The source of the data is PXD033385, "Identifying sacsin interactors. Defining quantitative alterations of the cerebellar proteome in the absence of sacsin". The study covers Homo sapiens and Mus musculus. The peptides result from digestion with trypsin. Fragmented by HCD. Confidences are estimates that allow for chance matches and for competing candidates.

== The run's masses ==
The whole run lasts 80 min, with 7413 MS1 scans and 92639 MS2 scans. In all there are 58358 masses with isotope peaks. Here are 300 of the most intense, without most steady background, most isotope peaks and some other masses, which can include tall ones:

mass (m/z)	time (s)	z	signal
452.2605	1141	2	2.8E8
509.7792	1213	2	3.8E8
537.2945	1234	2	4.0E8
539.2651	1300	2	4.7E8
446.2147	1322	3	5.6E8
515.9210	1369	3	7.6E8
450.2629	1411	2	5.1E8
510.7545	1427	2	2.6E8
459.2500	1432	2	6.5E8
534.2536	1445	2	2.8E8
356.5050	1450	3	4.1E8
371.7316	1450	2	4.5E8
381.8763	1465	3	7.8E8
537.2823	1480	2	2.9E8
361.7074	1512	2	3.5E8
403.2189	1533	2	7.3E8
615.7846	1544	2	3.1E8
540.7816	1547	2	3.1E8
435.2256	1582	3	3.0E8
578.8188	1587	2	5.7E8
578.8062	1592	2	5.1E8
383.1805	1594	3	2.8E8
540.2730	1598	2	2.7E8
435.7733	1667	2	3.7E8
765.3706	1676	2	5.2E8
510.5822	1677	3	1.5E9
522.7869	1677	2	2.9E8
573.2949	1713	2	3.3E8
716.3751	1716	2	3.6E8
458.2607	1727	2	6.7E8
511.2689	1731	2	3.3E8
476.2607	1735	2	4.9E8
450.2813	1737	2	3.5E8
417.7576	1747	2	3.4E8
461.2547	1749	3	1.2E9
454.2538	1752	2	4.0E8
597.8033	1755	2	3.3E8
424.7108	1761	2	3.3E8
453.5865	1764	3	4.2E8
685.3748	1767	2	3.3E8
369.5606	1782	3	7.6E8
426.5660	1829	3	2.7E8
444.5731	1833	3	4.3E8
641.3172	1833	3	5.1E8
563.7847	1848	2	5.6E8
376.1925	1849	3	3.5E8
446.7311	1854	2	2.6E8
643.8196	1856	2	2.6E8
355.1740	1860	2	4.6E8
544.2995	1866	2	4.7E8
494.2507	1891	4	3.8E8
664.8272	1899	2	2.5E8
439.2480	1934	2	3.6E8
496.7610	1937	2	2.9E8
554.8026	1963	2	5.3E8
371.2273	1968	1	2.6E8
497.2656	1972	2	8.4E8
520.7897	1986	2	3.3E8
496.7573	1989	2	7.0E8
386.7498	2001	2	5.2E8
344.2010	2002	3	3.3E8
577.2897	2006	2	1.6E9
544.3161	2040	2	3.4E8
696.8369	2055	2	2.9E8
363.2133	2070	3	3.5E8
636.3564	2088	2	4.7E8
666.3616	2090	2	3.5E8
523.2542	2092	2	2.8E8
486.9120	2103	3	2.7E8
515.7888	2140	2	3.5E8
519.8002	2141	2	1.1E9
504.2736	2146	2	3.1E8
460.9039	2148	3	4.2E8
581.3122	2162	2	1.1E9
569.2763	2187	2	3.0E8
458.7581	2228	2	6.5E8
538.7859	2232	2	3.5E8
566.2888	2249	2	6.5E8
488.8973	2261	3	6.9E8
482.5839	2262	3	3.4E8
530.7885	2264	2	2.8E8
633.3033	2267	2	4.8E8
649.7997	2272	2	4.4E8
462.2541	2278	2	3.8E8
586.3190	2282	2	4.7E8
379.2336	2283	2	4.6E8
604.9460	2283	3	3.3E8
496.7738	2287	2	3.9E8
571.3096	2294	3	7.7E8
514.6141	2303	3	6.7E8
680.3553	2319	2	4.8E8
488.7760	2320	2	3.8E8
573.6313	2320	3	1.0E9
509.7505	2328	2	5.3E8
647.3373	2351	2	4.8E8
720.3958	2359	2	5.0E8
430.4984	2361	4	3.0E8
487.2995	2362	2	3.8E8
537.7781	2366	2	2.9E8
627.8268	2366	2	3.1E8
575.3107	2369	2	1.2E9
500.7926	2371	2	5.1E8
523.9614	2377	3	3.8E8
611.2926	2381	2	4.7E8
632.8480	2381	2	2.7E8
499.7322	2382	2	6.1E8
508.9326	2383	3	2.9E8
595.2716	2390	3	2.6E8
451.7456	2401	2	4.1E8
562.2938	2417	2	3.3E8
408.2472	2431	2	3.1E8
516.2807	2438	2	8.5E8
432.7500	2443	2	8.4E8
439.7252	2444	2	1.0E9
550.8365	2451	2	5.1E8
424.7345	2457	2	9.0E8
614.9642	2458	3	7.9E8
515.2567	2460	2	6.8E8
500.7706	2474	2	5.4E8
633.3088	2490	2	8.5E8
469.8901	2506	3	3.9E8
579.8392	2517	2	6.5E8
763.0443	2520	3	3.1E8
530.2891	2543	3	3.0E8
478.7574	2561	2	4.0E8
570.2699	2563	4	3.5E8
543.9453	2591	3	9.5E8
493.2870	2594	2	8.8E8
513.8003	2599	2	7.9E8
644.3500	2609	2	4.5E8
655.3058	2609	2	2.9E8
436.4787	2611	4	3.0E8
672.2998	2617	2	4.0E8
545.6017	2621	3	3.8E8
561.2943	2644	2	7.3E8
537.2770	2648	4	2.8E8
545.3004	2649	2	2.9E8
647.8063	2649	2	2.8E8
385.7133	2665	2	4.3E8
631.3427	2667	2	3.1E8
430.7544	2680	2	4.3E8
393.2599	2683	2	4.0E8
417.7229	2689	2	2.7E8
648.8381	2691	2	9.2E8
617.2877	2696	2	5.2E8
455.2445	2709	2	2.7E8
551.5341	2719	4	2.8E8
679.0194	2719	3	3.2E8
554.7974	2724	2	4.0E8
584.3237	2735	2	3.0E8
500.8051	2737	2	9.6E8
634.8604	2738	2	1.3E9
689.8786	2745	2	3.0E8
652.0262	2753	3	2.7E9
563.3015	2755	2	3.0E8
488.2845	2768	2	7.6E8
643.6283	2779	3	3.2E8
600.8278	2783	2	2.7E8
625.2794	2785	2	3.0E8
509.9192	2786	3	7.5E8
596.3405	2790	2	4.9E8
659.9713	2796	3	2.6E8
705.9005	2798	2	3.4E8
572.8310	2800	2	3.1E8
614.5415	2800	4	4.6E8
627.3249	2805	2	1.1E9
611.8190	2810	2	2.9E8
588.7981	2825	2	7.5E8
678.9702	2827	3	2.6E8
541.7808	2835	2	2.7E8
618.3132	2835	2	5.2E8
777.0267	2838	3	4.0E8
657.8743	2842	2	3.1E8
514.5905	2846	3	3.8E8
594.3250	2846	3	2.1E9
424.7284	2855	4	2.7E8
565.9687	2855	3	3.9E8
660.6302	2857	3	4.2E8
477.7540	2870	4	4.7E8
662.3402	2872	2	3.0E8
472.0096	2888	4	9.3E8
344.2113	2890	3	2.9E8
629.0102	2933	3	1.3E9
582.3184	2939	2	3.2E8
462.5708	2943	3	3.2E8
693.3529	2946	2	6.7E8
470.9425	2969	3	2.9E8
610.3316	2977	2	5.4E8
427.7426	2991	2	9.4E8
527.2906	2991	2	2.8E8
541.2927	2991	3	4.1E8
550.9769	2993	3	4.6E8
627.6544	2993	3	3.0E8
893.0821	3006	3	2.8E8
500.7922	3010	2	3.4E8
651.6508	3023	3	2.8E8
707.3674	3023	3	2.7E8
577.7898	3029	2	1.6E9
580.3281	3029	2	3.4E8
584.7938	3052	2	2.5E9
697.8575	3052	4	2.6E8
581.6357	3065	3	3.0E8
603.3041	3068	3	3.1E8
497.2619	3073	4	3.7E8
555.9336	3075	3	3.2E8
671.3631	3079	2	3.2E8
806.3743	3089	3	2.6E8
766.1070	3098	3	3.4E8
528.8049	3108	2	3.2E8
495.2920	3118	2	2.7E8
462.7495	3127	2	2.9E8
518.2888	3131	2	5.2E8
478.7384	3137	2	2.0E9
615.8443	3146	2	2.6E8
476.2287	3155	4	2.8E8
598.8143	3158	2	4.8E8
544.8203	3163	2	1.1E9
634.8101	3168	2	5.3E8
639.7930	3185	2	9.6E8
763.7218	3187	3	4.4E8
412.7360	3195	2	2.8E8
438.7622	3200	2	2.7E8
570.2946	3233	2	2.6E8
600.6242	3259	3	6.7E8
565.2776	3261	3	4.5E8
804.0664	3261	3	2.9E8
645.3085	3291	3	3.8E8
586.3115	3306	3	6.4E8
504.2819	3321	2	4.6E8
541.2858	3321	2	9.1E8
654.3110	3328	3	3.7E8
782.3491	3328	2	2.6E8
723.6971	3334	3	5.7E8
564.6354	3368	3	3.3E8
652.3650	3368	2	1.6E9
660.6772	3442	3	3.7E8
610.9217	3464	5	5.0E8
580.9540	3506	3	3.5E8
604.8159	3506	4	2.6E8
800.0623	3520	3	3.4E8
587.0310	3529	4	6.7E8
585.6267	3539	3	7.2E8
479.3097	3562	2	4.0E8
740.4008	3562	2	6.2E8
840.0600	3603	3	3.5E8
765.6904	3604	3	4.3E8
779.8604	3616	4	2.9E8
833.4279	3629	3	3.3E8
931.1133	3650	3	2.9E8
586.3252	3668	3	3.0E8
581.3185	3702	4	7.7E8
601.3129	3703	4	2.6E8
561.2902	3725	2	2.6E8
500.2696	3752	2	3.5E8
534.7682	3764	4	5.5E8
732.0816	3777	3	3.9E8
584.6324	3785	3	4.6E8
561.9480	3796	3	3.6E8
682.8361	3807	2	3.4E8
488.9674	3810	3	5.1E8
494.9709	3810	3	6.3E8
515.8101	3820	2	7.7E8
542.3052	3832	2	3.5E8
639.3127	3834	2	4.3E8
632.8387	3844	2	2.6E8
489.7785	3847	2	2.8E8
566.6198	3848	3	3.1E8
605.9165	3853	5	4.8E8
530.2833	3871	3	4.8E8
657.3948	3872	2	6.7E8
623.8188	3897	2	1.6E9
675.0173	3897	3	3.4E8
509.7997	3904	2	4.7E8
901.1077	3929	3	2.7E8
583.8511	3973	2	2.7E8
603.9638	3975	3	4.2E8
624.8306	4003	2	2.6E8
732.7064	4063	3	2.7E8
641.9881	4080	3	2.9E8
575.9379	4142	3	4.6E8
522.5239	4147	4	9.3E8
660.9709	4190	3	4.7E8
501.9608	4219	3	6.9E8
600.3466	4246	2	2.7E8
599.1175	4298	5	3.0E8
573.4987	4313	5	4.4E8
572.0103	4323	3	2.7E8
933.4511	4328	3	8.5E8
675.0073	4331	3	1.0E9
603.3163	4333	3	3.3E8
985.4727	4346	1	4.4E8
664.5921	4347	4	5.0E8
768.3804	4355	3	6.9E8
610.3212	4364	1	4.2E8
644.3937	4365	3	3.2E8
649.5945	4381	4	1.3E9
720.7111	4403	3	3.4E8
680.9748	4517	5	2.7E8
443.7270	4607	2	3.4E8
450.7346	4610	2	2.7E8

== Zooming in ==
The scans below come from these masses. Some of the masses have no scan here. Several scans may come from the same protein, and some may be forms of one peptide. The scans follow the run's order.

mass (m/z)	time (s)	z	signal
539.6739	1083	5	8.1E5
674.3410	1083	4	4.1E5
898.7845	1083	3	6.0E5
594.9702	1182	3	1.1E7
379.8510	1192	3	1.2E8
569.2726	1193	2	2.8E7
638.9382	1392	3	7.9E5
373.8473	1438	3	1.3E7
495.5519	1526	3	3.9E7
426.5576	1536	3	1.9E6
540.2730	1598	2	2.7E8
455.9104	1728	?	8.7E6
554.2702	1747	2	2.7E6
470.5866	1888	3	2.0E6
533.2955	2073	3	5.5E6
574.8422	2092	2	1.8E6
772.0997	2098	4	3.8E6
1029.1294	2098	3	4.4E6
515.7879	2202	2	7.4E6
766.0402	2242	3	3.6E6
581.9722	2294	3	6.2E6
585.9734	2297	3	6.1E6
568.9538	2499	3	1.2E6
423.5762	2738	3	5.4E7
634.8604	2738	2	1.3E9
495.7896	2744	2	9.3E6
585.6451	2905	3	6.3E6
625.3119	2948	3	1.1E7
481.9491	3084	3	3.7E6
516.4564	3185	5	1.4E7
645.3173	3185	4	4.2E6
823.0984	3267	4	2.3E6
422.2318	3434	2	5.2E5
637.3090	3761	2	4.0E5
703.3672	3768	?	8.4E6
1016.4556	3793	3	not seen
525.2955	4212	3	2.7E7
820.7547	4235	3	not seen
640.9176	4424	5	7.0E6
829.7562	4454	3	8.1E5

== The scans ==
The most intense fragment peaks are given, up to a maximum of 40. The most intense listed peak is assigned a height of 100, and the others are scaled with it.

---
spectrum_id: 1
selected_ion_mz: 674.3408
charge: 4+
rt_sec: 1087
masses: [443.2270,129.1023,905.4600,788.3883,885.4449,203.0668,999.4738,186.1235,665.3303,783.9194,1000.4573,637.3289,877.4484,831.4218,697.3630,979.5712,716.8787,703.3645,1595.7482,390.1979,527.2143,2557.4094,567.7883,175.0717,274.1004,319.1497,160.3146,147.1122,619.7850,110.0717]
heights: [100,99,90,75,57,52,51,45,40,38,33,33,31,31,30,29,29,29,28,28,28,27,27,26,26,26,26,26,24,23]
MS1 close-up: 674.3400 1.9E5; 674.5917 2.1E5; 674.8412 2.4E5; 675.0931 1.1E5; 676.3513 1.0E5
Peak identities: {"147.1122": "y1", "788.3883": "y7", "885.4449": "y8", "443.2270": "y8^2", "999.4738": "y10", "831.4218": "y24^3", "203.0668": "b2", "274.1004": "b3", "783.9194": "b15^2", "905.4600": "b18^2", "129.1023": "y1-H2O", "175.0717": "a2", "186.1235": "int. GK"}
Sequence: SDAEGKPARQGKLEVEGGPGEQAQQK
Assignment confidence: high, 90%
Close rivals: none found

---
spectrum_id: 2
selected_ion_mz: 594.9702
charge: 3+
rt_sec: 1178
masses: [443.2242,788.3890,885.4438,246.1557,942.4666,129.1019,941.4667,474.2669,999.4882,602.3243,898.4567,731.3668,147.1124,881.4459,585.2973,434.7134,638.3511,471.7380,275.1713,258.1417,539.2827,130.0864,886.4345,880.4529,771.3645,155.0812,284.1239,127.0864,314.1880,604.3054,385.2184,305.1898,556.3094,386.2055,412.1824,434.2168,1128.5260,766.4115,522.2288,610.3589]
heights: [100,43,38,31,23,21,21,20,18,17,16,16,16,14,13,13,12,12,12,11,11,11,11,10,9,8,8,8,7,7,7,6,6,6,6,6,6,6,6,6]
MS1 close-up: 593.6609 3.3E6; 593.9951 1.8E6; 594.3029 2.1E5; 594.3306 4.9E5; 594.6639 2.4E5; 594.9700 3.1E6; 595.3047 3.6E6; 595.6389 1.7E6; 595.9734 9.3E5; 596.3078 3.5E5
Relative to scan 1, the neutral mass is about 911.45 Da lighter. Recurring here: scan 1's y1, y7, y8, y8^2 and y10.
Peak identities: {"147.1124": "y1", "275.1713": "y2", "474.2669": "y4", "602.3243": "y5", "731.3668": "y6", "788.3890": "y7", "885.4438": "y8", "443.2242": "y8^2", "942.4666": "y9", "471.7380": "y9^2", "999.4882": "y10", "1128.5260": "y11", "556.3094": "b5", "898.4567": "b9", "129.1019": "y1-H2O", "130.0864": "y1-NH3", "258.1417": "y2-NH3", "385.2184": "y3-H2O", "386.2055": "y3-NH3", "585.2973": "y5-NH3", "771.3645": "y7-NH3", "434.2168": "y8-H2O^2", "434.7134": "y8-NH3^2", "539.2827": "b5-NH3", "638.3511": "b6-NH3", "766.4115": "b7-H2O", "880.4529": "b9-H2O", "881.4459": "b9-NH3", "127.0864": "int. GP-CO", "155.0812": "int. GP", "284.1239": "int. PGE", "412.1824": "int. PGEQ"}
Sequence: QGKLEVEGGPGEQAQQK
Assignment confidence: very high, 99%
Close rivals: none found

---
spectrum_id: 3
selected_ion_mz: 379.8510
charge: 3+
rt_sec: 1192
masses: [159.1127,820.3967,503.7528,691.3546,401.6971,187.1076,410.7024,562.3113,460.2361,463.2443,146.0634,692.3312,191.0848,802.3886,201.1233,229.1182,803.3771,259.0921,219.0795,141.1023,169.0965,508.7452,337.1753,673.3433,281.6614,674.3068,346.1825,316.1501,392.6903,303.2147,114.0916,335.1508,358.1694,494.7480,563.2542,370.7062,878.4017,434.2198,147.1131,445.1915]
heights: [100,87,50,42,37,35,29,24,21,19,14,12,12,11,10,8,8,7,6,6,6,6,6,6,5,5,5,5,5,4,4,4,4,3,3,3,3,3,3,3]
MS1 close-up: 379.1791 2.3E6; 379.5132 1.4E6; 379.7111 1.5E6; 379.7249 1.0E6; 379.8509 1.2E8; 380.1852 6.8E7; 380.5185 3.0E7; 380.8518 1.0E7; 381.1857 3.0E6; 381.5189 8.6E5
Peak identities: {"147.1131": "y1", "303.2147": "y2", "463.2443": "y3", "562.3113": "y4", "281.6614": "y4^2", "691.3546": "y5", "346.1825": "y5^2", "820.3967": "y6", "410.7024": "y6^2", "460.2361": "y7^2", "503.7528": "y8^2", "219.0795": "b2", "673.3433": "y5-H2O", "337.1753": "y5-H2O^2", "802.3886": "y6-H2O", "803.3771": "y6-NH3", "401.6971": "y6-H2O^2", "494.7480": "y8-H2O^2", "191.0848": "a2", "159.1127": "int. SV-CO", "169.0965": "int. SV-H2O", "187.1076": "int. SV", "201.1233": "int. VE-CO", "229.1182": "int. VE", "259.0921": "int. EE", "316.1501": "int. SVE", "445.1915": "int. SVEE"}
Sequence: MSVEEVC[+57.0215]RK
Assignment confidence: very high, 99%
Close rivals: none found

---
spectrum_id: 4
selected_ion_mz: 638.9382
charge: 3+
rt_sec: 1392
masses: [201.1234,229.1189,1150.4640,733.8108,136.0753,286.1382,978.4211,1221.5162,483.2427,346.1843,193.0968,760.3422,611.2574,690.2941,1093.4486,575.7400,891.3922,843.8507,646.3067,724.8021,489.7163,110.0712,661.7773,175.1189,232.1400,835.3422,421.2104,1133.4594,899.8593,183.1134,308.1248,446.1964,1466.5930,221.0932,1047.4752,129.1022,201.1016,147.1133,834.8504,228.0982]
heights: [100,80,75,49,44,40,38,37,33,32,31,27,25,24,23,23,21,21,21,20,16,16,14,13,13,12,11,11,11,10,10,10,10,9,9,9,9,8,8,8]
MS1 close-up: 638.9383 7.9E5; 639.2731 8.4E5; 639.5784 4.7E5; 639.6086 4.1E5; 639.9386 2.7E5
Peak identities: {"175.1189": "y1", "232.1400": "y2", "346.1843": "y3", "483.2427": "y4", "646.3067": "y5", "760.3422": "y6", "891.3922": "y7", "446.1964": "y7^2", "978.4211": "y8", "489.7163": "y8^2", "1093.4486": "y9", "1150.4640": "y10", "575.7400": "y10^2", "1221.5162": "y11", "611.2574": "y11^2", "661.7773": "y12^2", "690.2941": "y13^2", "1466.5930": "y14", "733.8108": "y14^2", "843.8507": "y16^2", "229.1189": "b2", "286.1382": "b3", "1133.4594": "y10-NH3", "724.8021": "y14-H2O^2", "834.8504": "y16-H2O^2", "835.3422": "y16-NH3^2", "899.8593": "y17-NH3^2", "201.1234": "a2", "193.0968": "int. GY-CO", "221.0932": "int. GY", "308.1248": "int. GYS", "110.0712": "immonium H", "136.0753": "immonium Y"}
Sequence: VEGYSGTAGDSMNYHNGR
Assignment confidence: very high, 99%
Close rivals: none found

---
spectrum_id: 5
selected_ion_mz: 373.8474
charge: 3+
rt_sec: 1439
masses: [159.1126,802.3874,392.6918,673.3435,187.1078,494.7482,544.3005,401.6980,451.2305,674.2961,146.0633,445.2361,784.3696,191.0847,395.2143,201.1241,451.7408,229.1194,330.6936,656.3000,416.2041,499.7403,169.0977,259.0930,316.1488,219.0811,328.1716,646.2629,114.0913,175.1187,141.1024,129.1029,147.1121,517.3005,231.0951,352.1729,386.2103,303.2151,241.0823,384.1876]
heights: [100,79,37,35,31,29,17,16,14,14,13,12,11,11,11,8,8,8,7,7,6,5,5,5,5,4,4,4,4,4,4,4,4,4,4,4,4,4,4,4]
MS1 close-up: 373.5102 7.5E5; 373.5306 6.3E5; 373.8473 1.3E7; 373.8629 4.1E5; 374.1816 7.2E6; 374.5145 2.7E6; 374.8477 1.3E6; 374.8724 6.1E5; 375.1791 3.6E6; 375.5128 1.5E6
Peak identities: none made
Sequence: none found

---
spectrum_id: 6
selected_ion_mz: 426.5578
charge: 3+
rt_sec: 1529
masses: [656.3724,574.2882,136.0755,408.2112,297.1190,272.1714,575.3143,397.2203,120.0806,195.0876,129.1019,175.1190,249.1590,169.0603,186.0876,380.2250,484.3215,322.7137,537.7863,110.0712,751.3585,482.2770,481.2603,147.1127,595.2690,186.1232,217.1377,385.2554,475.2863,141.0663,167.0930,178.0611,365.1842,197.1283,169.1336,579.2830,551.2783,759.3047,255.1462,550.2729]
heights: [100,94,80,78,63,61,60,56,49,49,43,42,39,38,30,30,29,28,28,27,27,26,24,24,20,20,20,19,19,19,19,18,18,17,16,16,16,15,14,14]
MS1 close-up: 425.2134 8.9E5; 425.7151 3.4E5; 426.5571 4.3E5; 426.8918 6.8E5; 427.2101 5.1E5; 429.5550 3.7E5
Peak identities: {"175.1190": "y1", "272.1714": "y2", "385.2554": "y3", "484.3215": "y4", "656.3724": "y6", "397.2203": "y7^2", "482.2770": "y9^2", "255.1462": "y2-NH3", "537.7863": "y10-NH3^2", "169.0603": "b2-H2O", "297.1190": "b3-H2O", "110.0712": "immonium H"}
Sequence: EGQLGHGDVLPR
Assignment confidence: very high, 99%
Close rivals: none found

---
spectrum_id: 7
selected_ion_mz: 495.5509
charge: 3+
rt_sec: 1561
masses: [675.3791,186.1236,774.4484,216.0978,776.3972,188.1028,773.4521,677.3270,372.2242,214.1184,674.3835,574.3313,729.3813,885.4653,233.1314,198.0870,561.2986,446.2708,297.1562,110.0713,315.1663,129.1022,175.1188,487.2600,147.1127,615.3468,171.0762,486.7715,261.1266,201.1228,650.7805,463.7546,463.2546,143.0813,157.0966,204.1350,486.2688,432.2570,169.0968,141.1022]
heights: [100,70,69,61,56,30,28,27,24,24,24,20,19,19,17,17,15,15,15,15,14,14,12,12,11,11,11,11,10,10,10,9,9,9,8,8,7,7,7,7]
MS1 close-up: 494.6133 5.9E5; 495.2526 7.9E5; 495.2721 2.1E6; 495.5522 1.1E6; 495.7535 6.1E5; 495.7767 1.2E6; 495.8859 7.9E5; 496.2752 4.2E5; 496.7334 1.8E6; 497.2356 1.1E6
Peak identities: {"175.1188": "y1", "615.3468": "y5", "729.3813": "y6", "650.7805": "y11^2", "157.0966": "a2", "110.0713": "immonium H"}
Sequence: SPDCTHDNPLETR
Assignment confidence: moderate, 70%
Close rivals: none found

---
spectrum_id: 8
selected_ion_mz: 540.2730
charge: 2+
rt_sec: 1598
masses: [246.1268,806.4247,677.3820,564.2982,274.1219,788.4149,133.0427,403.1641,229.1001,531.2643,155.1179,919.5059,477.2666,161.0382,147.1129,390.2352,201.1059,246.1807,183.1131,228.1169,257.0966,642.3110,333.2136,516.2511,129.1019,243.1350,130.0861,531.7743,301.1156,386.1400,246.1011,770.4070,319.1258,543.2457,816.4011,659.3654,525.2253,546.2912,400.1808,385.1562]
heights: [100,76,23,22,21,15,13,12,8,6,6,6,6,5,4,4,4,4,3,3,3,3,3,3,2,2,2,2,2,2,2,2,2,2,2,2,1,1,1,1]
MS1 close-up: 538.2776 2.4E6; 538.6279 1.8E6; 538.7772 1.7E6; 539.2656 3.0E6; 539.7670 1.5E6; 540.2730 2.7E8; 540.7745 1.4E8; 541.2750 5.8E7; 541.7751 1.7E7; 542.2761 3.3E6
Peak identities: {"147.1129": "y1", "246.1807": "y2", "333.2136": "y3", "390.2352": "y4", "477.2666": "y5", "564.2982": "y6", "677.3820": "y7", "806.4247": "y8", "919.5059": "y9", "274.1219": "b2", "403.1641": "b3", "516.2511": "b4", "129.1019": "y1-H2O", "130.0861": "y1-NH3", "546.2912": "y6-H2O", "659.3654": "y7-H2O", "788.4149": "y8-H2O", "385.1562": "b3-H2O", "133.0427": "a1", "246.1268": "a2", "531.2643": "parent-H2O^2", "243.1350": "int. IE", "319.1258": "int. SSGS"}
Sequence: C[+57.0215]IELSSGSVK
Assignment confidence: very high, 99%
Close rivals: none found

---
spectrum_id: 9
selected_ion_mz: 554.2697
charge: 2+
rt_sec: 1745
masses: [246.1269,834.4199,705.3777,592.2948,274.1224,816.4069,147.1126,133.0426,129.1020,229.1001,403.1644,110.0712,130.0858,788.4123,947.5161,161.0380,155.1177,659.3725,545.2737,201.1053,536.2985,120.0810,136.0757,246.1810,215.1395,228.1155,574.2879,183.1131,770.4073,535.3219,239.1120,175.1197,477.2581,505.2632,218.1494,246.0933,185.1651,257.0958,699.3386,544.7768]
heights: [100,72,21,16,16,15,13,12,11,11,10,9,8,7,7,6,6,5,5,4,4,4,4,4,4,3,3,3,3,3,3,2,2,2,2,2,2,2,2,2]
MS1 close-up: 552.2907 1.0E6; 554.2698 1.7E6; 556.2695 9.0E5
Peak identities: {"147.1126": "y1", "246.1810": "y2", "505.2632": "y5", "592.2948": "y6", "705.3777": "y7", "834.4199": "y8", "274.1224": "b2", "403.1644": "b3", "129.1020": "y1-H2O", "130.0858": "y1-NH3", "574.2879": "y6-H2O", "816.4069": "y8-H2O", "133.0426": "a1", "246.1269": "a2"}
Sequence: C[+57.0215]IELSSGS[+27.9949]VK
Assignment confidence: low, 40%
Close rivals: C[+57.0215]IELSS[+27.9949]GSVK (low, 40%); C[+57.0215]IELS[+27.9949]SGSVK (very low, 10%)

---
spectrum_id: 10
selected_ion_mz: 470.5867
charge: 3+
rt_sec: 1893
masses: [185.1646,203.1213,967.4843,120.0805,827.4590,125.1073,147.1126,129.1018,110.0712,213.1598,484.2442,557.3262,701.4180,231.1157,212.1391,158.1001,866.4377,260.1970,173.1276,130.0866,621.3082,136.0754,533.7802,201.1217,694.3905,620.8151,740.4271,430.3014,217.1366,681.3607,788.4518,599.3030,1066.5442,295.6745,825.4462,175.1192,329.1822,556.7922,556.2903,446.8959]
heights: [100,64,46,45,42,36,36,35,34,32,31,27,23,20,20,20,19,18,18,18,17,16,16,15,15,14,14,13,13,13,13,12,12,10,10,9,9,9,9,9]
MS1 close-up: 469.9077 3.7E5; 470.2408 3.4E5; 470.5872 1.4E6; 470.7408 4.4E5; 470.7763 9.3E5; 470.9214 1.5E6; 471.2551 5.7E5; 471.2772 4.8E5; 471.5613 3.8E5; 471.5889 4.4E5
Peak identities: {"147.1126": "y1", "557.3262": "y5", "694.3905": "y6", "866.4377": "y8", "967.4843": "y9", "484.2442": "y9^2", "1066.5442": "y10", "533.7802": "y10^2", "599.3030": "y11^2", "213.1598": "b2", "129.1018": "y1-H2O", "130.0866": "y1-NH3", "201.1217": "y2-NH3", "329.1822": "y3-H2O", "185.1646": "a2", "203.1213": "int. MV-CO", "231.1157": "int. MV", "110.0712": "immonium H"}
Sequence: VIMVTGDHPIT[+27.9949]AK
Assignment confidence: high, 90%
Close rivals: none found

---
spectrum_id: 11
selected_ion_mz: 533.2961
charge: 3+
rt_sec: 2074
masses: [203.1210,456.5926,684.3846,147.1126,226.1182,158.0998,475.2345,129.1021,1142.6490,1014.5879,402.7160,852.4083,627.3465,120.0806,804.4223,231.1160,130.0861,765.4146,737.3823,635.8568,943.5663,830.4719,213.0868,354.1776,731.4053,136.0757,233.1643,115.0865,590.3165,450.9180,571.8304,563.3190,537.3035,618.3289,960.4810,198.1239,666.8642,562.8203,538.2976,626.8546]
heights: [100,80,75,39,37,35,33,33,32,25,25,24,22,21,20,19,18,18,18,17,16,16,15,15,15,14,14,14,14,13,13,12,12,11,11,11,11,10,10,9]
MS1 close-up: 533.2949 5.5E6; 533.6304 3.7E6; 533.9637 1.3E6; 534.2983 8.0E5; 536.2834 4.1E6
Peak identities: {"147.1126": "y1", "731.4053": "y6", "830.4719": "y7", "943.5663": "y8", "1014.5879": "y9", "1142.6490": "y10", "571.8304": "y10^2", "635.8568": "y11^2", "684.3846": "y12^2", "456.5926": "y12^3", "231.1160": "b2", "129.1021": "y1-H2O", "130.0861": "y1-NH3", "562.8203": "y10-H2O^2", "563.3190": "y10-NH3^2", "626.8546": "y11-H2O^2", "627.3465": "y11-NH3^2", "203.1210": "a2", "198.1239": "int. PQ-CO", "226.1182": "int. PQ", "354.1776": "int. PQQ", "538.2976": "int. PQQAL"}
Sequence: MVPQQALVIREGEK
Assignment confidence: very high, 99%
Close rivals: none found

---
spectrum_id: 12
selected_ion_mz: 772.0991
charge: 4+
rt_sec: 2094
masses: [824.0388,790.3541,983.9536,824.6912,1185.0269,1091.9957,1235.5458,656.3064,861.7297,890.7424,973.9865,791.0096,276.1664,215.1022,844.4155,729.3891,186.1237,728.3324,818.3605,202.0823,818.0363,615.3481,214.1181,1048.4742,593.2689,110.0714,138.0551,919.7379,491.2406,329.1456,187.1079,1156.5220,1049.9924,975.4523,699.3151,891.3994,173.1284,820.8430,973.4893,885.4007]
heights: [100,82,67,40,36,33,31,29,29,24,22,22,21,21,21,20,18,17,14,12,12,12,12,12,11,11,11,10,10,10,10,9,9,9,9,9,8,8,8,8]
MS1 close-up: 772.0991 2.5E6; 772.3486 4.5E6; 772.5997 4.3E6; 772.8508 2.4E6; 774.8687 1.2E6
Peak identities: {"276.1664": "y2", "615.3481": "y5", "729.3891": "y6", "844.4155": "y7", "491.2406": "y8^2", "593.2689": "y10^2", "699.3151": "y12^2", "983.9536": "y17^2", "656.3064": "y17^3", "1048.4742": "y18^2", "1091.9957": "y19^2", "728.3324": "y19^3", "1156.5220": "y20^2", "1185.0269": "y21^2", "790.3541": "y21^3", "1235.5458": "y22^2", "824.0388": "y22^3", "861.7297": "y23^3", "890.7424": "y24^3", "215.1022": "b2", "329.1456": "b3", "975.4523": "y17-NH3^2", "885.4007": "b9-H2O", "187.1079": "a2", "202.0823": "int. NS", "110.0714": "immonium H"}
Sequence: VDNSSLTGESEPQTRSPDCTHDNPLETR
Assignment confidence: very high, 99%
Close rivals: none found

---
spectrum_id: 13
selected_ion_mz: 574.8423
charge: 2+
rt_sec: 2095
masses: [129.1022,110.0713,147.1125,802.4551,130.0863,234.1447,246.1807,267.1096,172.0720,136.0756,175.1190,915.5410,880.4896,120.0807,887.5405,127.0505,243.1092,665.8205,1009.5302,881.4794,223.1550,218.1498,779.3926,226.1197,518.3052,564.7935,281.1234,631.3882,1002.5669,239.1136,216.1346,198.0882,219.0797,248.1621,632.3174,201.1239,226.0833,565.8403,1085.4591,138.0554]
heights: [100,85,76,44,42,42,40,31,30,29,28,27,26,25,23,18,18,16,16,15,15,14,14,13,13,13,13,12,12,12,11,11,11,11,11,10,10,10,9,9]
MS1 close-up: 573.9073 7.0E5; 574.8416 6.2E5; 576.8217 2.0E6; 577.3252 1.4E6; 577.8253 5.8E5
Peak identities: {"147.1125": "y1", "234.1447": "y2", "518.3052": "b4", "631.3882": "b5", "802.4551": "b7", "915.5410": "b8", "1002.5669": "b9", "129.1022": "y1-H2O", "130.0863": "y1-NH3", "216.1346": "y2-H2O", "887.5405": "a8", "565.8403": "parent-H2O^2", "120.0807": "immonium F"}
Sequence: RTLFINGISK
Assignment confidence: very high, 99%
Close rivals: none found

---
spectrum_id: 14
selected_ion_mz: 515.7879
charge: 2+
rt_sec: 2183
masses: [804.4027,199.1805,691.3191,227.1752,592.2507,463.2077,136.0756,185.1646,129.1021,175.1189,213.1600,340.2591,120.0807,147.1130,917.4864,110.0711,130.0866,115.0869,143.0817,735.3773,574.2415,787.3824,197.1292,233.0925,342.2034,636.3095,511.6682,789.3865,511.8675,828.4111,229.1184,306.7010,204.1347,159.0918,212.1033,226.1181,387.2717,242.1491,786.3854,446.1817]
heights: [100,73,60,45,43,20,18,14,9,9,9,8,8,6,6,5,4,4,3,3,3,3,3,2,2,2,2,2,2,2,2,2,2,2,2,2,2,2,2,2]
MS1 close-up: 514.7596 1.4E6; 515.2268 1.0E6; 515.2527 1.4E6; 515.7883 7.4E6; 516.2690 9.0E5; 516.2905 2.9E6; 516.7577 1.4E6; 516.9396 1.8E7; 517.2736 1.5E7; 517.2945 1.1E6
Peak identities: {"175.1189": "y1", "463.2077": "y4", "592.2507": "y5", "691.3191": "y6", "804.4027": "y7", "917.4864": "y8", "227.1752": "b2", "340.2591": "b3", "446.1817": "y4-NH3", "574.2415": "y5-H2O", "786.3854": "y7-H2O", "787.3824": "y7-NH3", "199.1805": "a2", "185.1646": "int. IV-CO", "213.1600": "int. IV", "229.1184": "int. VE", "342.2034": "int. IVE"}
Sequence: LIIVEGCQR
Assignment confidence: very high, 99%
Close rivals: none found

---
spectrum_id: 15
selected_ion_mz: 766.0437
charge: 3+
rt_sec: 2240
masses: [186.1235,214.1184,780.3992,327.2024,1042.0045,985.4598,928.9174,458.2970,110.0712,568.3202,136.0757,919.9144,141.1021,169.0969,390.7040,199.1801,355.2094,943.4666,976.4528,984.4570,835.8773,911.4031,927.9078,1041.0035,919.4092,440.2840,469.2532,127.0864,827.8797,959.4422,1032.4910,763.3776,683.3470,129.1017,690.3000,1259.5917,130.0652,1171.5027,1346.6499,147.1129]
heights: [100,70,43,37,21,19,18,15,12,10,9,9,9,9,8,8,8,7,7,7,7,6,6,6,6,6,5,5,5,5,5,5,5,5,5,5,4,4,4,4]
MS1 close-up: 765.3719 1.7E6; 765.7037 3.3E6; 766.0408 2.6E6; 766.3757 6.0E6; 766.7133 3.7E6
Peak identities: none made
Sequence: unknown

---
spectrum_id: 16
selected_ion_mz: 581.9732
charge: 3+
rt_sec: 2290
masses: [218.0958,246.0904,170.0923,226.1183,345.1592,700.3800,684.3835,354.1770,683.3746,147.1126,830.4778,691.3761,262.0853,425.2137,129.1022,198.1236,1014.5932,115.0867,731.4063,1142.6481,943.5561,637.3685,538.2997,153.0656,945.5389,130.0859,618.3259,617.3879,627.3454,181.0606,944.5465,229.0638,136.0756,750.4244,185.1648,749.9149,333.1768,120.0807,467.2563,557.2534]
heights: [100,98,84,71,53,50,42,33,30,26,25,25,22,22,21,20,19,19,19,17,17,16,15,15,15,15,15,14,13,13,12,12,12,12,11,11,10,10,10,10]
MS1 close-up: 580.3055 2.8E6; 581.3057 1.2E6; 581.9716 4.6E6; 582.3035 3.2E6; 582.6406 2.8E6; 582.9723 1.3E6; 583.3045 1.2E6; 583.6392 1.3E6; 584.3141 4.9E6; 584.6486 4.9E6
Peak identities: none made
Sequence: no reliable match

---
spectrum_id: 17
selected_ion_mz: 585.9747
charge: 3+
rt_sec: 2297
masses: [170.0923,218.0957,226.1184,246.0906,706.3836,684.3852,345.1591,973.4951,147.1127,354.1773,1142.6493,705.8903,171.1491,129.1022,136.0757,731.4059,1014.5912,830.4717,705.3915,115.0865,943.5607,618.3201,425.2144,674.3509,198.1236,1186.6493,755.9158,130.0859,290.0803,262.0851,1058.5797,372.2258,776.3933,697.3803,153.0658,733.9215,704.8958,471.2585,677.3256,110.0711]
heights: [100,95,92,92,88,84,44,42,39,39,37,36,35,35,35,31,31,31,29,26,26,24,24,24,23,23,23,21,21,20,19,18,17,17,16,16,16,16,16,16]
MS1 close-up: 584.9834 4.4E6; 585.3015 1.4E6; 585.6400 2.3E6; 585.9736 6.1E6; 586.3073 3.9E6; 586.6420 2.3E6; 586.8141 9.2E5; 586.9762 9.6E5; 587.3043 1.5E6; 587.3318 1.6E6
Against scan 11, this peptide measures about 158.04 Da heavier. Recurring here: that scan's y1, y6, y7, y8, y9, y10 and y12^2.
Peak identities: {"147.1127": "y1", "618.3201": "y5", "731.4059": "y6", "830.4717": "y7", "943.5607": "y8", "1014.5912": "y9", "1142.6493": "y10", "684.3852": "y12^2", "733.9215": "y13^2", "290.0803": "b2", "129.1022": "y1-H2O", "130.0859": "y1-NH3", "262.0851": "a2", "354.1773": "int. PQQ", "425.2144": "int. PQQA"}
Sequence: [+27.9949]-NM[+15.9949]VPQQALVIREGEK
Assignment confidence: high, 90%
Close rivals: none found

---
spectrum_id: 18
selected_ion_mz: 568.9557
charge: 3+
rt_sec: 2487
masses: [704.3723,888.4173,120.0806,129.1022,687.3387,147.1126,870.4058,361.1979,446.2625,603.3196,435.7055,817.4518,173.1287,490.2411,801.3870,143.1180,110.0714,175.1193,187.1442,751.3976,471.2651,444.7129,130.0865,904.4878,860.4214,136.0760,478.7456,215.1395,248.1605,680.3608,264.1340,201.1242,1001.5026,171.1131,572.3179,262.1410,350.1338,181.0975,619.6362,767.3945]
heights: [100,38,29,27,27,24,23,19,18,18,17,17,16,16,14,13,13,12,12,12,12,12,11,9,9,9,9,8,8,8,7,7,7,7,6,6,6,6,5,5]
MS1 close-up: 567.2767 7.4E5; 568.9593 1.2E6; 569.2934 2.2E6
Peak identities: {"175.1193": "y1", "361.1979": "y2", "490.2411": "y3", "603.3196": "y4", "704.3723": "y5", "817.4518": "y6", "904.4878": "y7", "471.2651": "b4", "572.3179": "b5", "687.3387": "b6", "801.3870": "b7", "888.4173": "b8", "444.7129": "b8^2", "1001.5026": "b9", "120.0806": "b2-NH3^2", "870.4058": "b8-H2O", "435.7055": "b8-H2O^2", "860.4214": "a8", "173.1287": "int. SI-CO", "187.1442": "int. IT-CO", "201.1242": "int. SI", "215.1395": "int. IT"}
Sequence: RVSQTDNSITLEWR
Assignment confidence: high, 90%
Close rivals: none found

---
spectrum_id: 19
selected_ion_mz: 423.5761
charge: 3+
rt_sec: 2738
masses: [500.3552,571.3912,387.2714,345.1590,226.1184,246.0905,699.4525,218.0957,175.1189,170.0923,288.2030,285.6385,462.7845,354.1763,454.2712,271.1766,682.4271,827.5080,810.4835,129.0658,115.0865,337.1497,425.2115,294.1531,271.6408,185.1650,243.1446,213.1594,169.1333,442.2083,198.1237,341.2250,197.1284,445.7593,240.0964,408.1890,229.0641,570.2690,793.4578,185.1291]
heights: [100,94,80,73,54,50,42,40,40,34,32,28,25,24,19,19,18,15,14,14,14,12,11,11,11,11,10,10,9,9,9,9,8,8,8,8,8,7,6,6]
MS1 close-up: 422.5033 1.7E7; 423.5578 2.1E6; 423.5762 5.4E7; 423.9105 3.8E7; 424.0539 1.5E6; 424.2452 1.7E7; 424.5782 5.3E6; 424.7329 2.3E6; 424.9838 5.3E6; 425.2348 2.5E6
Peak identities: {"175.1189": "y1", "288.2030": "y2", "387.2714": "y3", "500.3552": "y4", "571.3912": "y5", "699.4525": "y6", "827.5080": "y7", "462.7845": "y8^2", "246.0905": "b2", "345.1590": "b3", "442.2083": "b4", "570.2690": "b5", "271.1766": "y2-NH3", "682.4271": "y6-NH3", "810.4835": "y7-NH3", "454.2712": "y8-NH3^2", "229.0641": "b2-NH3", "218.0957": "a2", "169.1333": "int. VP-CO", "185.1291": "int. AL", "185.1650": "int. LV-CO", "197.1284": "int. VP", "198.1237": "int. PQ-CO", "213.1594": "int. LV", "226.1184": "int. PQ", "354.1763": "int. PQQ", "425.2115": "int. PQQA"}
Sequence: NMVPQQALVIR
Assignment confidence: very high, 99%
Close rivals: none found

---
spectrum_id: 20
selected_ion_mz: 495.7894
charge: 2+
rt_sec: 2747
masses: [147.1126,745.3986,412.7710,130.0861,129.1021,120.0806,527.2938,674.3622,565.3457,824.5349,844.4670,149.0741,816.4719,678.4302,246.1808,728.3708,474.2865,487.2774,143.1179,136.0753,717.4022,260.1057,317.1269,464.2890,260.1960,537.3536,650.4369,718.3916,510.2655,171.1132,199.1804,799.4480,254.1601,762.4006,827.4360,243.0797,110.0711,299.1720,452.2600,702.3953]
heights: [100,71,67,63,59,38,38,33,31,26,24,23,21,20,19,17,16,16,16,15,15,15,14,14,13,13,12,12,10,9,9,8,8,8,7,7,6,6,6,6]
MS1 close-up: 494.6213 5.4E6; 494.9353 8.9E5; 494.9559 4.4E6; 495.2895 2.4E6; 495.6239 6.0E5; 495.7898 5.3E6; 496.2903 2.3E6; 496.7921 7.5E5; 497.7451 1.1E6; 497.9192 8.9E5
Peak identities: {"147.1126": "y1", "246.1808": "y2", "464.2890": "y4", "527.2938": "b4", "674.3622": "b5", "745.3986": "b6", "844.4670": "b7", "129.1021": "y1-H2O", "130.0861": "y1-NH3", "510.2655": "b4-NH3", "728.3708": "b6-NH3", "827.4360": "b7-NH3", "717.4022": "a6", "816.4719": "a7", "487.2774": "parent-NH3^2", "143.1179": "int. AV-CO", "171.1132": "int. AV", "120.0806": "immonium F"}
Sequence: [+43.0058]-RVIDFAVK
Assignment confidence: high, 85%
Close rivals: none found

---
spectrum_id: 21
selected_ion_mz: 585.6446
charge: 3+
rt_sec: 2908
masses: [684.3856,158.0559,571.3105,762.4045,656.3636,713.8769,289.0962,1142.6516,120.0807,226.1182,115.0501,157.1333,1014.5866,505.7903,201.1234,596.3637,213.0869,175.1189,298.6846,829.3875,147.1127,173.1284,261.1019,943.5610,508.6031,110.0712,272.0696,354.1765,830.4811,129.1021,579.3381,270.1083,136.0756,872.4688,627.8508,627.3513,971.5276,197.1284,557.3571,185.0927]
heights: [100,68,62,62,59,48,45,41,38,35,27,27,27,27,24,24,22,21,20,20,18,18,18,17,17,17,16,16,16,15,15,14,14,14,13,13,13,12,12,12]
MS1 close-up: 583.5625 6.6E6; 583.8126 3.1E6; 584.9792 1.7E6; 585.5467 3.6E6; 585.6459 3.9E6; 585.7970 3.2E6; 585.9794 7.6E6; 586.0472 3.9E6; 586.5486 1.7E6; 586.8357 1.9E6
Relative to scan 11, this peptide measures about 157.05 Da heavier. Recurring here: scan 11's y1, y8, y9, y10 and y12^2.
Peak identities: {"147.1127": "y1", "943.5610": "y8", "1014.5866": "y9", "1142.6516": "y10", "684.3856": "y12^2", "158.0559": "b1", "289.0962": "b2", "129.1021": "y1-H2O", "627.3513": "y11-NH3^2", "272.0696": "b2-NH3", "261.1019": "a2", "354.1765": "int. PQQ", "627.8508": "y11-NH3^2 M+1"}
Sequence: [+43.0058]-NMVPQQALVIREGEK
Assignment confidence: high, 85%
Close rivals: none found

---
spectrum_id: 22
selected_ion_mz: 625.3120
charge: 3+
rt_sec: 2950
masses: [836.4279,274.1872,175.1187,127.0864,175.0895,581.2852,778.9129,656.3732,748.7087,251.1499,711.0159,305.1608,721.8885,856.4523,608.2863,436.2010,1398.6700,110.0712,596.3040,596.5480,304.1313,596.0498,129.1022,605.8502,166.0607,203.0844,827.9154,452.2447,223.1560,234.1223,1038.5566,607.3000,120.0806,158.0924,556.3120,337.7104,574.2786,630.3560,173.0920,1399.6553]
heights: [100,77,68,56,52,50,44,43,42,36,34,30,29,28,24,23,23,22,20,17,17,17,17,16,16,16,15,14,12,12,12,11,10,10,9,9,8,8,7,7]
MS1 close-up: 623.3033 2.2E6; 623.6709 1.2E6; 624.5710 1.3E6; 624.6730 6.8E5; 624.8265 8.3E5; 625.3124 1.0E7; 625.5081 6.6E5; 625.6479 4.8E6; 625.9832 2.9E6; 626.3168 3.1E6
Peak identities: {"175.1187": "y1", "274.1872": "y2", "630.3560": "y6", "856.4523": "y8", "556.3120": "y10^2", "605.8502": "y11^2", "656.3732": "y12^2", "721.8885": "y13^2", "778.9129": "y14^2", "836.4279": "y15^2", "203.0844": "b2", "158.0924": "y1-NH3", "827.9154": "y15-NH3^2", "175.0895": "a2"}
Sequence: AMDNMTVRVPEAVADVR
Assignment confidence: very high, 99%
Close rivals: none found

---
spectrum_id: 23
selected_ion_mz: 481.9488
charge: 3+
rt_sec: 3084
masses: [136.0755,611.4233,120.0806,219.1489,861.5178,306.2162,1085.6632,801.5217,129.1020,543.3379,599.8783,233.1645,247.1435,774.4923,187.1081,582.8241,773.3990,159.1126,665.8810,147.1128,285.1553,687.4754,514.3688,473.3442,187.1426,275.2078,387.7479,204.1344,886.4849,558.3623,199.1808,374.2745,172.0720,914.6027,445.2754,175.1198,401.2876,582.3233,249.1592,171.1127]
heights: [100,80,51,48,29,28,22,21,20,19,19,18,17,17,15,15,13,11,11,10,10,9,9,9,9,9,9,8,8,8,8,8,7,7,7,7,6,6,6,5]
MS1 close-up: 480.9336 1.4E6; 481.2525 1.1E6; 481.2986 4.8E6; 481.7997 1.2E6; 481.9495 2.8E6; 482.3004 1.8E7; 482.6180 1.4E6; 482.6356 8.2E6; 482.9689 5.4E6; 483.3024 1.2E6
Peak identities: {"147.1128": "y1", "204.1344": "y2", "445.2754": "y4", "558.3623": "y5", "665.8810": "y12^2", "773.3990": "b7", "886.4849": "b8", "129.1020": "y1-H2O", "187.1081": "y2-NH3", "199.1808": "a2"}
Sequence: ILDRCATILLQGK
Assignment confidence: high, 90%
Close rivals: none found

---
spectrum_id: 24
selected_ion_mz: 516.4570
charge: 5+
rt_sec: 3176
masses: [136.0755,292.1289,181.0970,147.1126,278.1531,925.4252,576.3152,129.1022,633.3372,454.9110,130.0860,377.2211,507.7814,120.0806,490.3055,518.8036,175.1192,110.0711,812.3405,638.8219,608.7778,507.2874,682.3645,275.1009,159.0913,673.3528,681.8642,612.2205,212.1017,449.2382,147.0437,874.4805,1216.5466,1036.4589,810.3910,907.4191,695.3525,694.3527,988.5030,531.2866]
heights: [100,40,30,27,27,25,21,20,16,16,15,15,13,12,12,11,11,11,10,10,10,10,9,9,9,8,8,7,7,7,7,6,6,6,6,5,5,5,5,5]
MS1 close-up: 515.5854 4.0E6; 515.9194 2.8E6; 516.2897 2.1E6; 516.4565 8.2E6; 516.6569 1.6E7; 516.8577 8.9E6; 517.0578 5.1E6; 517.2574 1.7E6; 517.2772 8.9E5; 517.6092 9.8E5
Peak identities: {"147.1126": "y1", "278.1531": "y2", "377.2211": "y3", "490.3055": "y4", "518.8036": "y8^2", "576.3152": "y9^2", "633.3372": "y10^2", "681.8642": "y11^2", "454.9110": "y11^3", "292.1289": "b2", "1216.5466": "b10", "608.7778": "b10^2", "129.1022": "y1-H2O", "130.0860": "y1-NH3", "673.3528": "y11-NH3^2", "275.1009": "b2-NH3", "212.1017": "int. PN", "110.0711": "immonium H", "136.0755": "immonium Y", "682.3645": "y11^2 M+1"}
Sequence: YQLSIHETEDPNDNRYLLVMK
Assignment confidence: high, 90%
Close rivals: none found

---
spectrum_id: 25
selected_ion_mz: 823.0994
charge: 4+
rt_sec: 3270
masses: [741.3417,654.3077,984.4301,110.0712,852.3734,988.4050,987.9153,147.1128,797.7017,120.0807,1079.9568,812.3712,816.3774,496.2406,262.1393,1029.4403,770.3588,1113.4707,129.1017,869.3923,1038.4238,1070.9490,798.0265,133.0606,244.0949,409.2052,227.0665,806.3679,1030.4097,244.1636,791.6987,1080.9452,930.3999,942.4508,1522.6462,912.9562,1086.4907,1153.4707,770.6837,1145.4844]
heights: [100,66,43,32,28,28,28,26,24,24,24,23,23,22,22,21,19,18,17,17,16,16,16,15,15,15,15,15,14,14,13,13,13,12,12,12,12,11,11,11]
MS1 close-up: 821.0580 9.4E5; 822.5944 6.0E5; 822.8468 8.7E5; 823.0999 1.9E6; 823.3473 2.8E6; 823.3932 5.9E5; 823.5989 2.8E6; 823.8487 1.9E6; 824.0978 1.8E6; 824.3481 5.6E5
Peak identities: {"147.1128": "y1", "262.1393": "y2", "409.2052": "y3", "496.2406": "y4", "654.3077": "y6", "741.3417": "y7", "869.3923": "y8", "984.4301": "y9", "1113.4707": "y10", "1522.6462": "b12", "930.3999": "b15^2", "987.9153": "b16^2", "1038.4238": "b17^2", "1153.4707": "b19^2", "129.1017": "y1-H2O", "852.3734": "y8-NH3", "1029.4403": "b17-H2O^2", "1079.9568": "b18-H2O^2", "244.0949": "int. DQ", "110.0712": "immonium H", "120.0807": "immonium F"}
Sequence: MTVAHM[+15.9949]W[+31.9898]FDNQIHEADTTEDQSGTSFDK
Assignment confidence: very low, 20%
Close rivals: M[+15.9949]TVAHMW[+31.9898]FDNQIHEADTTEDQSGTSFDK (very low, 10%)

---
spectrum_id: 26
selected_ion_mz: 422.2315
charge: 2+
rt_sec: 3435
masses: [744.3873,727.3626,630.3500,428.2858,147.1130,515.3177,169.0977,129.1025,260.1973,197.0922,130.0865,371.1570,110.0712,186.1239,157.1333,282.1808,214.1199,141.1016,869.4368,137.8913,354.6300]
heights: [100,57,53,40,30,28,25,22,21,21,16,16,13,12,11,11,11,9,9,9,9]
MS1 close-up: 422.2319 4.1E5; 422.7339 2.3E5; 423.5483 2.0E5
Peak identities: {"147.1130": "y1", "260.1973": "y2", "428.2858": "y4", "515.3177": "y5", "630.3500": "y6", "744.3873": "y7", "214.1199": "b2", "129.1025": "y1-H2O", "130.0865": "y1-NH3", "727.3626": "y7-NH3", "197.0922": "b2-NH3", "186.1239": "a2", "141.1016": "int. PA-CO", "169.0977": "int. PA", "282.1808": "int. PAL", "371.1570": "int. DSPA"}
Sequence: VNDSPALK
Assignment confidence: very high, 99%
Close rivals: none found

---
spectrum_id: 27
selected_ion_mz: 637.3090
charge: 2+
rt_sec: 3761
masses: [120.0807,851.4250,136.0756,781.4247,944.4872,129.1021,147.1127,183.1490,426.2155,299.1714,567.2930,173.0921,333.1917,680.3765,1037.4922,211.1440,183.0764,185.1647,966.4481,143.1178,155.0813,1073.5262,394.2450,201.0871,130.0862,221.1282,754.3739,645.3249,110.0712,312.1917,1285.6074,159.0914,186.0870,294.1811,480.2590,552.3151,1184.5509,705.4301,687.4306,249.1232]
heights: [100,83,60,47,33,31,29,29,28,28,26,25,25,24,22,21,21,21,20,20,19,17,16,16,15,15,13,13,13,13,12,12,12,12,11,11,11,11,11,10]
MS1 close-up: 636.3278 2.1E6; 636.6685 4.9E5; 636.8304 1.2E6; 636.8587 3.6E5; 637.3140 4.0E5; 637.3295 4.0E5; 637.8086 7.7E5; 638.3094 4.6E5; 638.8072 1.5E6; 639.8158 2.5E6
Peak identities: {"147.1127": "y1", "333.1917": "y2", "480.2590": "y3", "567.2930": "y4", "680.3765": "y5", "781.4247": "y6", "944.4872": "y7", "1073.5262": "y8", "201.0871": "b2", "129.1021": "y1-H2O", "130.0862": "y1-NH3", "183.0764": "b2-H2O", "173.0921": "a2", "120.0807": "immonium F", "136.0756": "immonium Y", "159.0914": "immonium W"}
Sequence: EAEYTLSFWK
Assignment confidence: very high, 99%
Close rivals: none found

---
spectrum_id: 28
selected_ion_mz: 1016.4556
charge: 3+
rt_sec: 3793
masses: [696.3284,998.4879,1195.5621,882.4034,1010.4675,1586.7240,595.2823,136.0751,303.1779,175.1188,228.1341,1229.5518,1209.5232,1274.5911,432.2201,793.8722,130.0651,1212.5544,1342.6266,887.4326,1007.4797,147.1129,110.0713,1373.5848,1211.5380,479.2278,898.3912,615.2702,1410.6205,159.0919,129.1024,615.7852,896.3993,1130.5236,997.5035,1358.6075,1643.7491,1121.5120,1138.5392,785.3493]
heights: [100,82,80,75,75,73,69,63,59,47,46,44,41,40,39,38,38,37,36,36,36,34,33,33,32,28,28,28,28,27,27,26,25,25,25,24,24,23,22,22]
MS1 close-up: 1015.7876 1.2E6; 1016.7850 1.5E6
Peak identities: none made
Sequence: unknown

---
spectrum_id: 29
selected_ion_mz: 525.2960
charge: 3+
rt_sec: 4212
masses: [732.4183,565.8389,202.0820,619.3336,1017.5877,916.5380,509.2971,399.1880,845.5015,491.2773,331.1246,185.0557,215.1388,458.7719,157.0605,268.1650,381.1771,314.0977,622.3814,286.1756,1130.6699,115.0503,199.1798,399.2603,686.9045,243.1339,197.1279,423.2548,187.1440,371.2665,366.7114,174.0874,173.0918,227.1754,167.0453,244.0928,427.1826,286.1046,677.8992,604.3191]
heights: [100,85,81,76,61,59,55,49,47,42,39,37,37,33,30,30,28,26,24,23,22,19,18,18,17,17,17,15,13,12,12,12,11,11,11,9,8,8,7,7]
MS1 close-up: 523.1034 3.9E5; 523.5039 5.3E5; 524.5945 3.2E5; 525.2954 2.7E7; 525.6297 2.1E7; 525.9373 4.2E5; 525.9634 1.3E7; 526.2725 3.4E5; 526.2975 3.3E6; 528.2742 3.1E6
Peak identities: {"491.2773": "y4", "619.3336": "y5", "732.4183": "y6", "366.7114": "y6^2", "845.5015": "y7", "423.2548": "y7^2", "916.5380": "y8", "458.7719": "y8^2", "1017.5877": "y9", "509.2971": "y9^2", "1130.6699": "y10", "565.8389": "y10^2", "622.3814": "y11^2", "686.9045": "y12^2", "202.0820": "b2", "331.1246": "b3", "677.8992": "y12-H2O^2", "185.0557": "b2-NH3", "314.0977": "b3-NH3", "427.1826": "b4-NH3", "174.0874": "a2", "173.0918": "int. TA", "187.1440": "int. LT-CO", "197.1279": "int. LT-H2O", "199.1798": "int. IL-CO", "215.1388": "int. LT", "227.1754": "int. IL", "243.1339": "int. EI", "244.0928": "int. NE", "268.1650": "int. LTA-H2O", "286.1756": "int. LTA", "399.2603": "int. ILTA"}
Sequence: SNEILTAIIQGMRK
Assignment confidence: very high, 99%
Close rivals: none found

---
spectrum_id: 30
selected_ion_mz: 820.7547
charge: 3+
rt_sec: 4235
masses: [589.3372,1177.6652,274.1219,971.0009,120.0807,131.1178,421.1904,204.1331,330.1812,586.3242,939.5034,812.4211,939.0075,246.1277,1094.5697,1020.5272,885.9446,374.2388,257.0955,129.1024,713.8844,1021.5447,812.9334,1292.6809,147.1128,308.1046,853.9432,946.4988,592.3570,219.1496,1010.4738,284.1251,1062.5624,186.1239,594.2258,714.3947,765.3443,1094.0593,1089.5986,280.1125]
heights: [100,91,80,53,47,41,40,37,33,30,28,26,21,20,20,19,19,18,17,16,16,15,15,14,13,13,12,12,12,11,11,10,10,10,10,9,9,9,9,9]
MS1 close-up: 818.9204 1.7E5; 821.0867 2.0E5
Peak identities: {"147.1128": "y1", "204.1331": "y2", "374.2388": "y4", "586.3242": "y6", "1177.6652": "y12", "589.3372": "y12^2", "1292.6809": "y13", "812.4211": "y16^2", "885.9446": "y17^2", "971.0009": "y19^2", "1020.5272": "y20^2", "1094.0593": "y21^2", "274.1219": "b2", "421.1904": "b3", "129.1024": "y1-H2O", "186.1239": "y2-H2O", "853.9432": "y17-CH4SO^2", "246.1277": "a2", "280.1125": "int. C[+57.0215]F-CO", "284.1251": "int. PDA", "308.1046": "int. C[+57.0215]F", "592.3570": "int. PPRAAV", "120.0807": "immonium F", "1094.5697": "y21^2 M+1"}
Sequence: LC[+57.0215]FVGLM[+15.9949]SMIDPPRAAVPDAVGK
Assignment confidence: high, 90%
Close rivals: LC[+57.0215]FVGLMSM[+15.9949]IDPPRAAVPDAVGK (very low, 10%)

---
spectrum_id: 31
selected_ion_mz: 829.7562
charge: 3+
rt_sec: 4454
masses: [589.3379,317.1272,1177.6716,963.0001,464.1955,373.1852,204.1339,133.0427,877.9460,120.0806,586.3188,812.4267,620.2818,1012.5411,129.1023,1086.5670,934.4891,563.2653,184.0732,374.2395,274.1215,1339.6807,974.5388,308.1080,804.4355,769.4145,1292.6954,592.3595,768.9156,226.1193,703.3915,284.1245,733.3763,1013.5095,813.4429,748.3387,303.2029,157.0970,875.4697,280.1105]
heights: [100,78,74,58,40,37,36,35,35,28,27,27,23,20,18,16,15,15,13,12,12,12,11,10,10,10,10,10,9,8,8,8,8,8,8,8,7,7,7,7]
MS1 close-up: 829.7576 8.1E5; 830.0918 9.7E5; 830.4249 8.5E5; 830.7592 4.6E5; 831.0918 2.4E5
Compared with scan 30, this peptide measures about 27.00 Da heavier. The peaks in common include that scan's y2, y4, y6, y12, y12^2, y13 and y16^2.
Peak identities: {"204.1339": "y2", "303.2029": "y3", "374.2395": "y4", "586.3188": "y6", "1177.6716": "y12", "589.3379": "y12^2", "1292.6954": "y13", "703.3915": "y14^2", "768.9156": "y15^2", "812.4267": "y16^2", "877.9460": "y17^2", "934.4891": "y18^2", "963.0001": "y19^2", "1012.5411": "y20^2", "157.0970": "b1", "317.1272": "b2", "464.1955": "b3", "563.2653": "b4", "620.2818": "b5", "733.3763": "b6", "129.1023": "a1", "280.1105": "int. C[+57.0215]F-CO", "284.1245": "int. PDA", "308.1080": "int. C[+57.0215]F", "592.3595": "int. PPRAAV", "120.0806": "immonium F", "133.0427": "immonium C(cam)", "769.4145": "y15^2 M+1"}
Sequence: [+43.0058]-LC[+57.0215]FVGLMSMIDPPRAAVPDAVGK
Assignment confidence: high, 90%
Close rivals: none found

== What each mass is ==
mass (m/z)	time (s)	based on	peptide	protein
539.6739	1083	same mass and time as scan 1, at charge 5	SDAEGKPARQGKLEVEGGPGEQAQQK	Tceal5
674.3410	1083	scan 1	SDAEGKPARQGKLEVEGGPGEQAQQK	Tceal5
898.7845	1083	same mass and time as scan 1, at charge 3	SDAEGKPARQGKLEVEGGPGEQAQQK	Tceal5
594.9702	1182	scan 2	QGKLEVEGGPGEQAQQK	Tceal5
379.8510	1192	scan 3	MSVEEVC[+57.0215]RK	Atp1a3
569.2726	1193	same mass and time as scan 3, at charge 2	MSVEEVC[+57.0215]RK	Atp1a3
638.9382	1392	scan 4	VEGYSGTAGDSMNYHNGR	Tnc
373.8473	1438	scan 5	not assigned	-
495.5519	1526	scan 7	SPDCTHDNPLETR (uncertain)	Atp1a3, if the peptide is right
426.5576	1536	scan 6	EGQLGHGDVLPR	Als2
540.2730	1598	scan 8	C[+57.0215]IELSSGSVK	Atp1a3
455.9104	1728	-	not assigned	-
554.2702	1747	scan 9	C[+57.0215]IELSSGS[+27.9949]VK (site uncertain)	Atp1a3
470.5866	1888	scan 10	VIMVTGDHPIT[+27.9949]AK	Atp1a3 (or a close relative)
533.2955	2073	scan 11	MVPQQALVIREGEK	Atp1a3 (or a close relative)
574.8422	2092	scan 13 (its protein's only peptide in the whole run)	RTLFINGISK	Tmem63b (rests on one peptide)
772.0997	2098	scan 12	VDNSSLTGESEPQTRSPDCTHDNPLETR	Atp1a3
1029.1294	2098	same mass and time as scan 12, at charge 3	VDNSSLTGESEPQTRSPDCTHDNPLETR	Atp1a3
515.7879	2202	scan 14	LIIVEGCQR	Atp1a3 (or a close relative)
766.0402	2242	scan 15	not assigned	-
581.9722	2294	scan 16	not assigned	-
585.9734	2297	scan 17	[+27.9949]-NM[+15.9949]VPQQALVIREGEK	Atp1a3 (or a close relative)
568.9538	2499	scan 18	RVSQTDNSITLEWR	Tnc
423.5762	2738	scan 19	NMVPQQALVIR	Atp1a3 (or a close relative)
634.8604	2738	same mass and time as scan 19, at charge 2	NMVPQQALVIR	Atp1a3 (or a close relative)
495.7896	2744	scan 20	[+43.0058]-RVIDFAVK	Etfb
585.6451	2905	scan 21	[+43.0058]-NMVPQQALVIREGEK	Atp1a3 (or a close relative)
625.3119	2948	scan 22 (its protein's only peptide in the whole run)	AMDNMTVRVPEAVADVR	Fdx1 (rests on one peptide)
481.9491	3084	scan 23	ILDRCATILLQGK	Atp1a3
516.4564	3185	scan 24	YQLSIHETEDPNDNRYLLVMK	Atp1a3
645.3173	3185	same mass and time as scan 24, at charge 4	YQLSIHETEDPNDNRYLLVMK	Atp1a3
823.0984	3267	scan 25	MTVAHM[+15.9949]W[+31.9898]FDNQIHEADTTEDQSGTSFDK (only a guess)	Atp1a3, if the peptide is right
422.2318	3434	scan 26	VNDSPALK	Atp1a3 (or a close relative)
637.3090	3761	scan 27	EAEYTLSFWK	Als2
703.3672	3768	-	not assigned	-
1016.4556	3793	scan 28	not assigned	-
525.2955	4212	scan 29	SNEILTAIIQGMRK	Kpnb1
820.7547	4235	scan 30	LC[+57.0215]FVGLM[+15.9949]SMIDPPRAAVPDAVGK (site uncertain)	Atp1a3 (or a close relative)
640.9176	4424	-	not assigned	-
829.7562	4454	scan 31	[+43.0058]-LC[+57.0215]FVGLMSMIDPPRAAVPDAVGK	Atp1a3 (or a close relative)

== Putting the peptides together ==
- Scans 1 and 2: 2 peptides of Transcription elongation factor A protein-like 5 (Tceal5, Q8CCT4). These scans cover residues 35-60 of its 200 residues.
- Scans 3, 8, 9, 10, 11, 12, 14, 17, 19, 21, 23, 24, 26, 30 and 31: 12 peptides of Sodium/potassium-transporting ATPase subunit alpha-3 (Atp1a3, Q6PIC6). These scans cover residues 36-44, 153-167, 203-230, 449-458, 478-498, 504-516, 573-595, 603-615, 689-697 and 709-716 of its 1013 residues. 7 of the peptides could also come from a close relative. Scans 7 and 25 may belong here too.
- Scans 4 and 18: 2 peptides of Tenascin (Tnc, Q80YX1). These scans cover residues 901-914 and 2012-2029 of its 2110 residues.
- Scans 6 and 27: 2 peptides of Alsin (Als2, Q920R0). These scans cover residues 530-541 and 882-891 of its 1651 residues.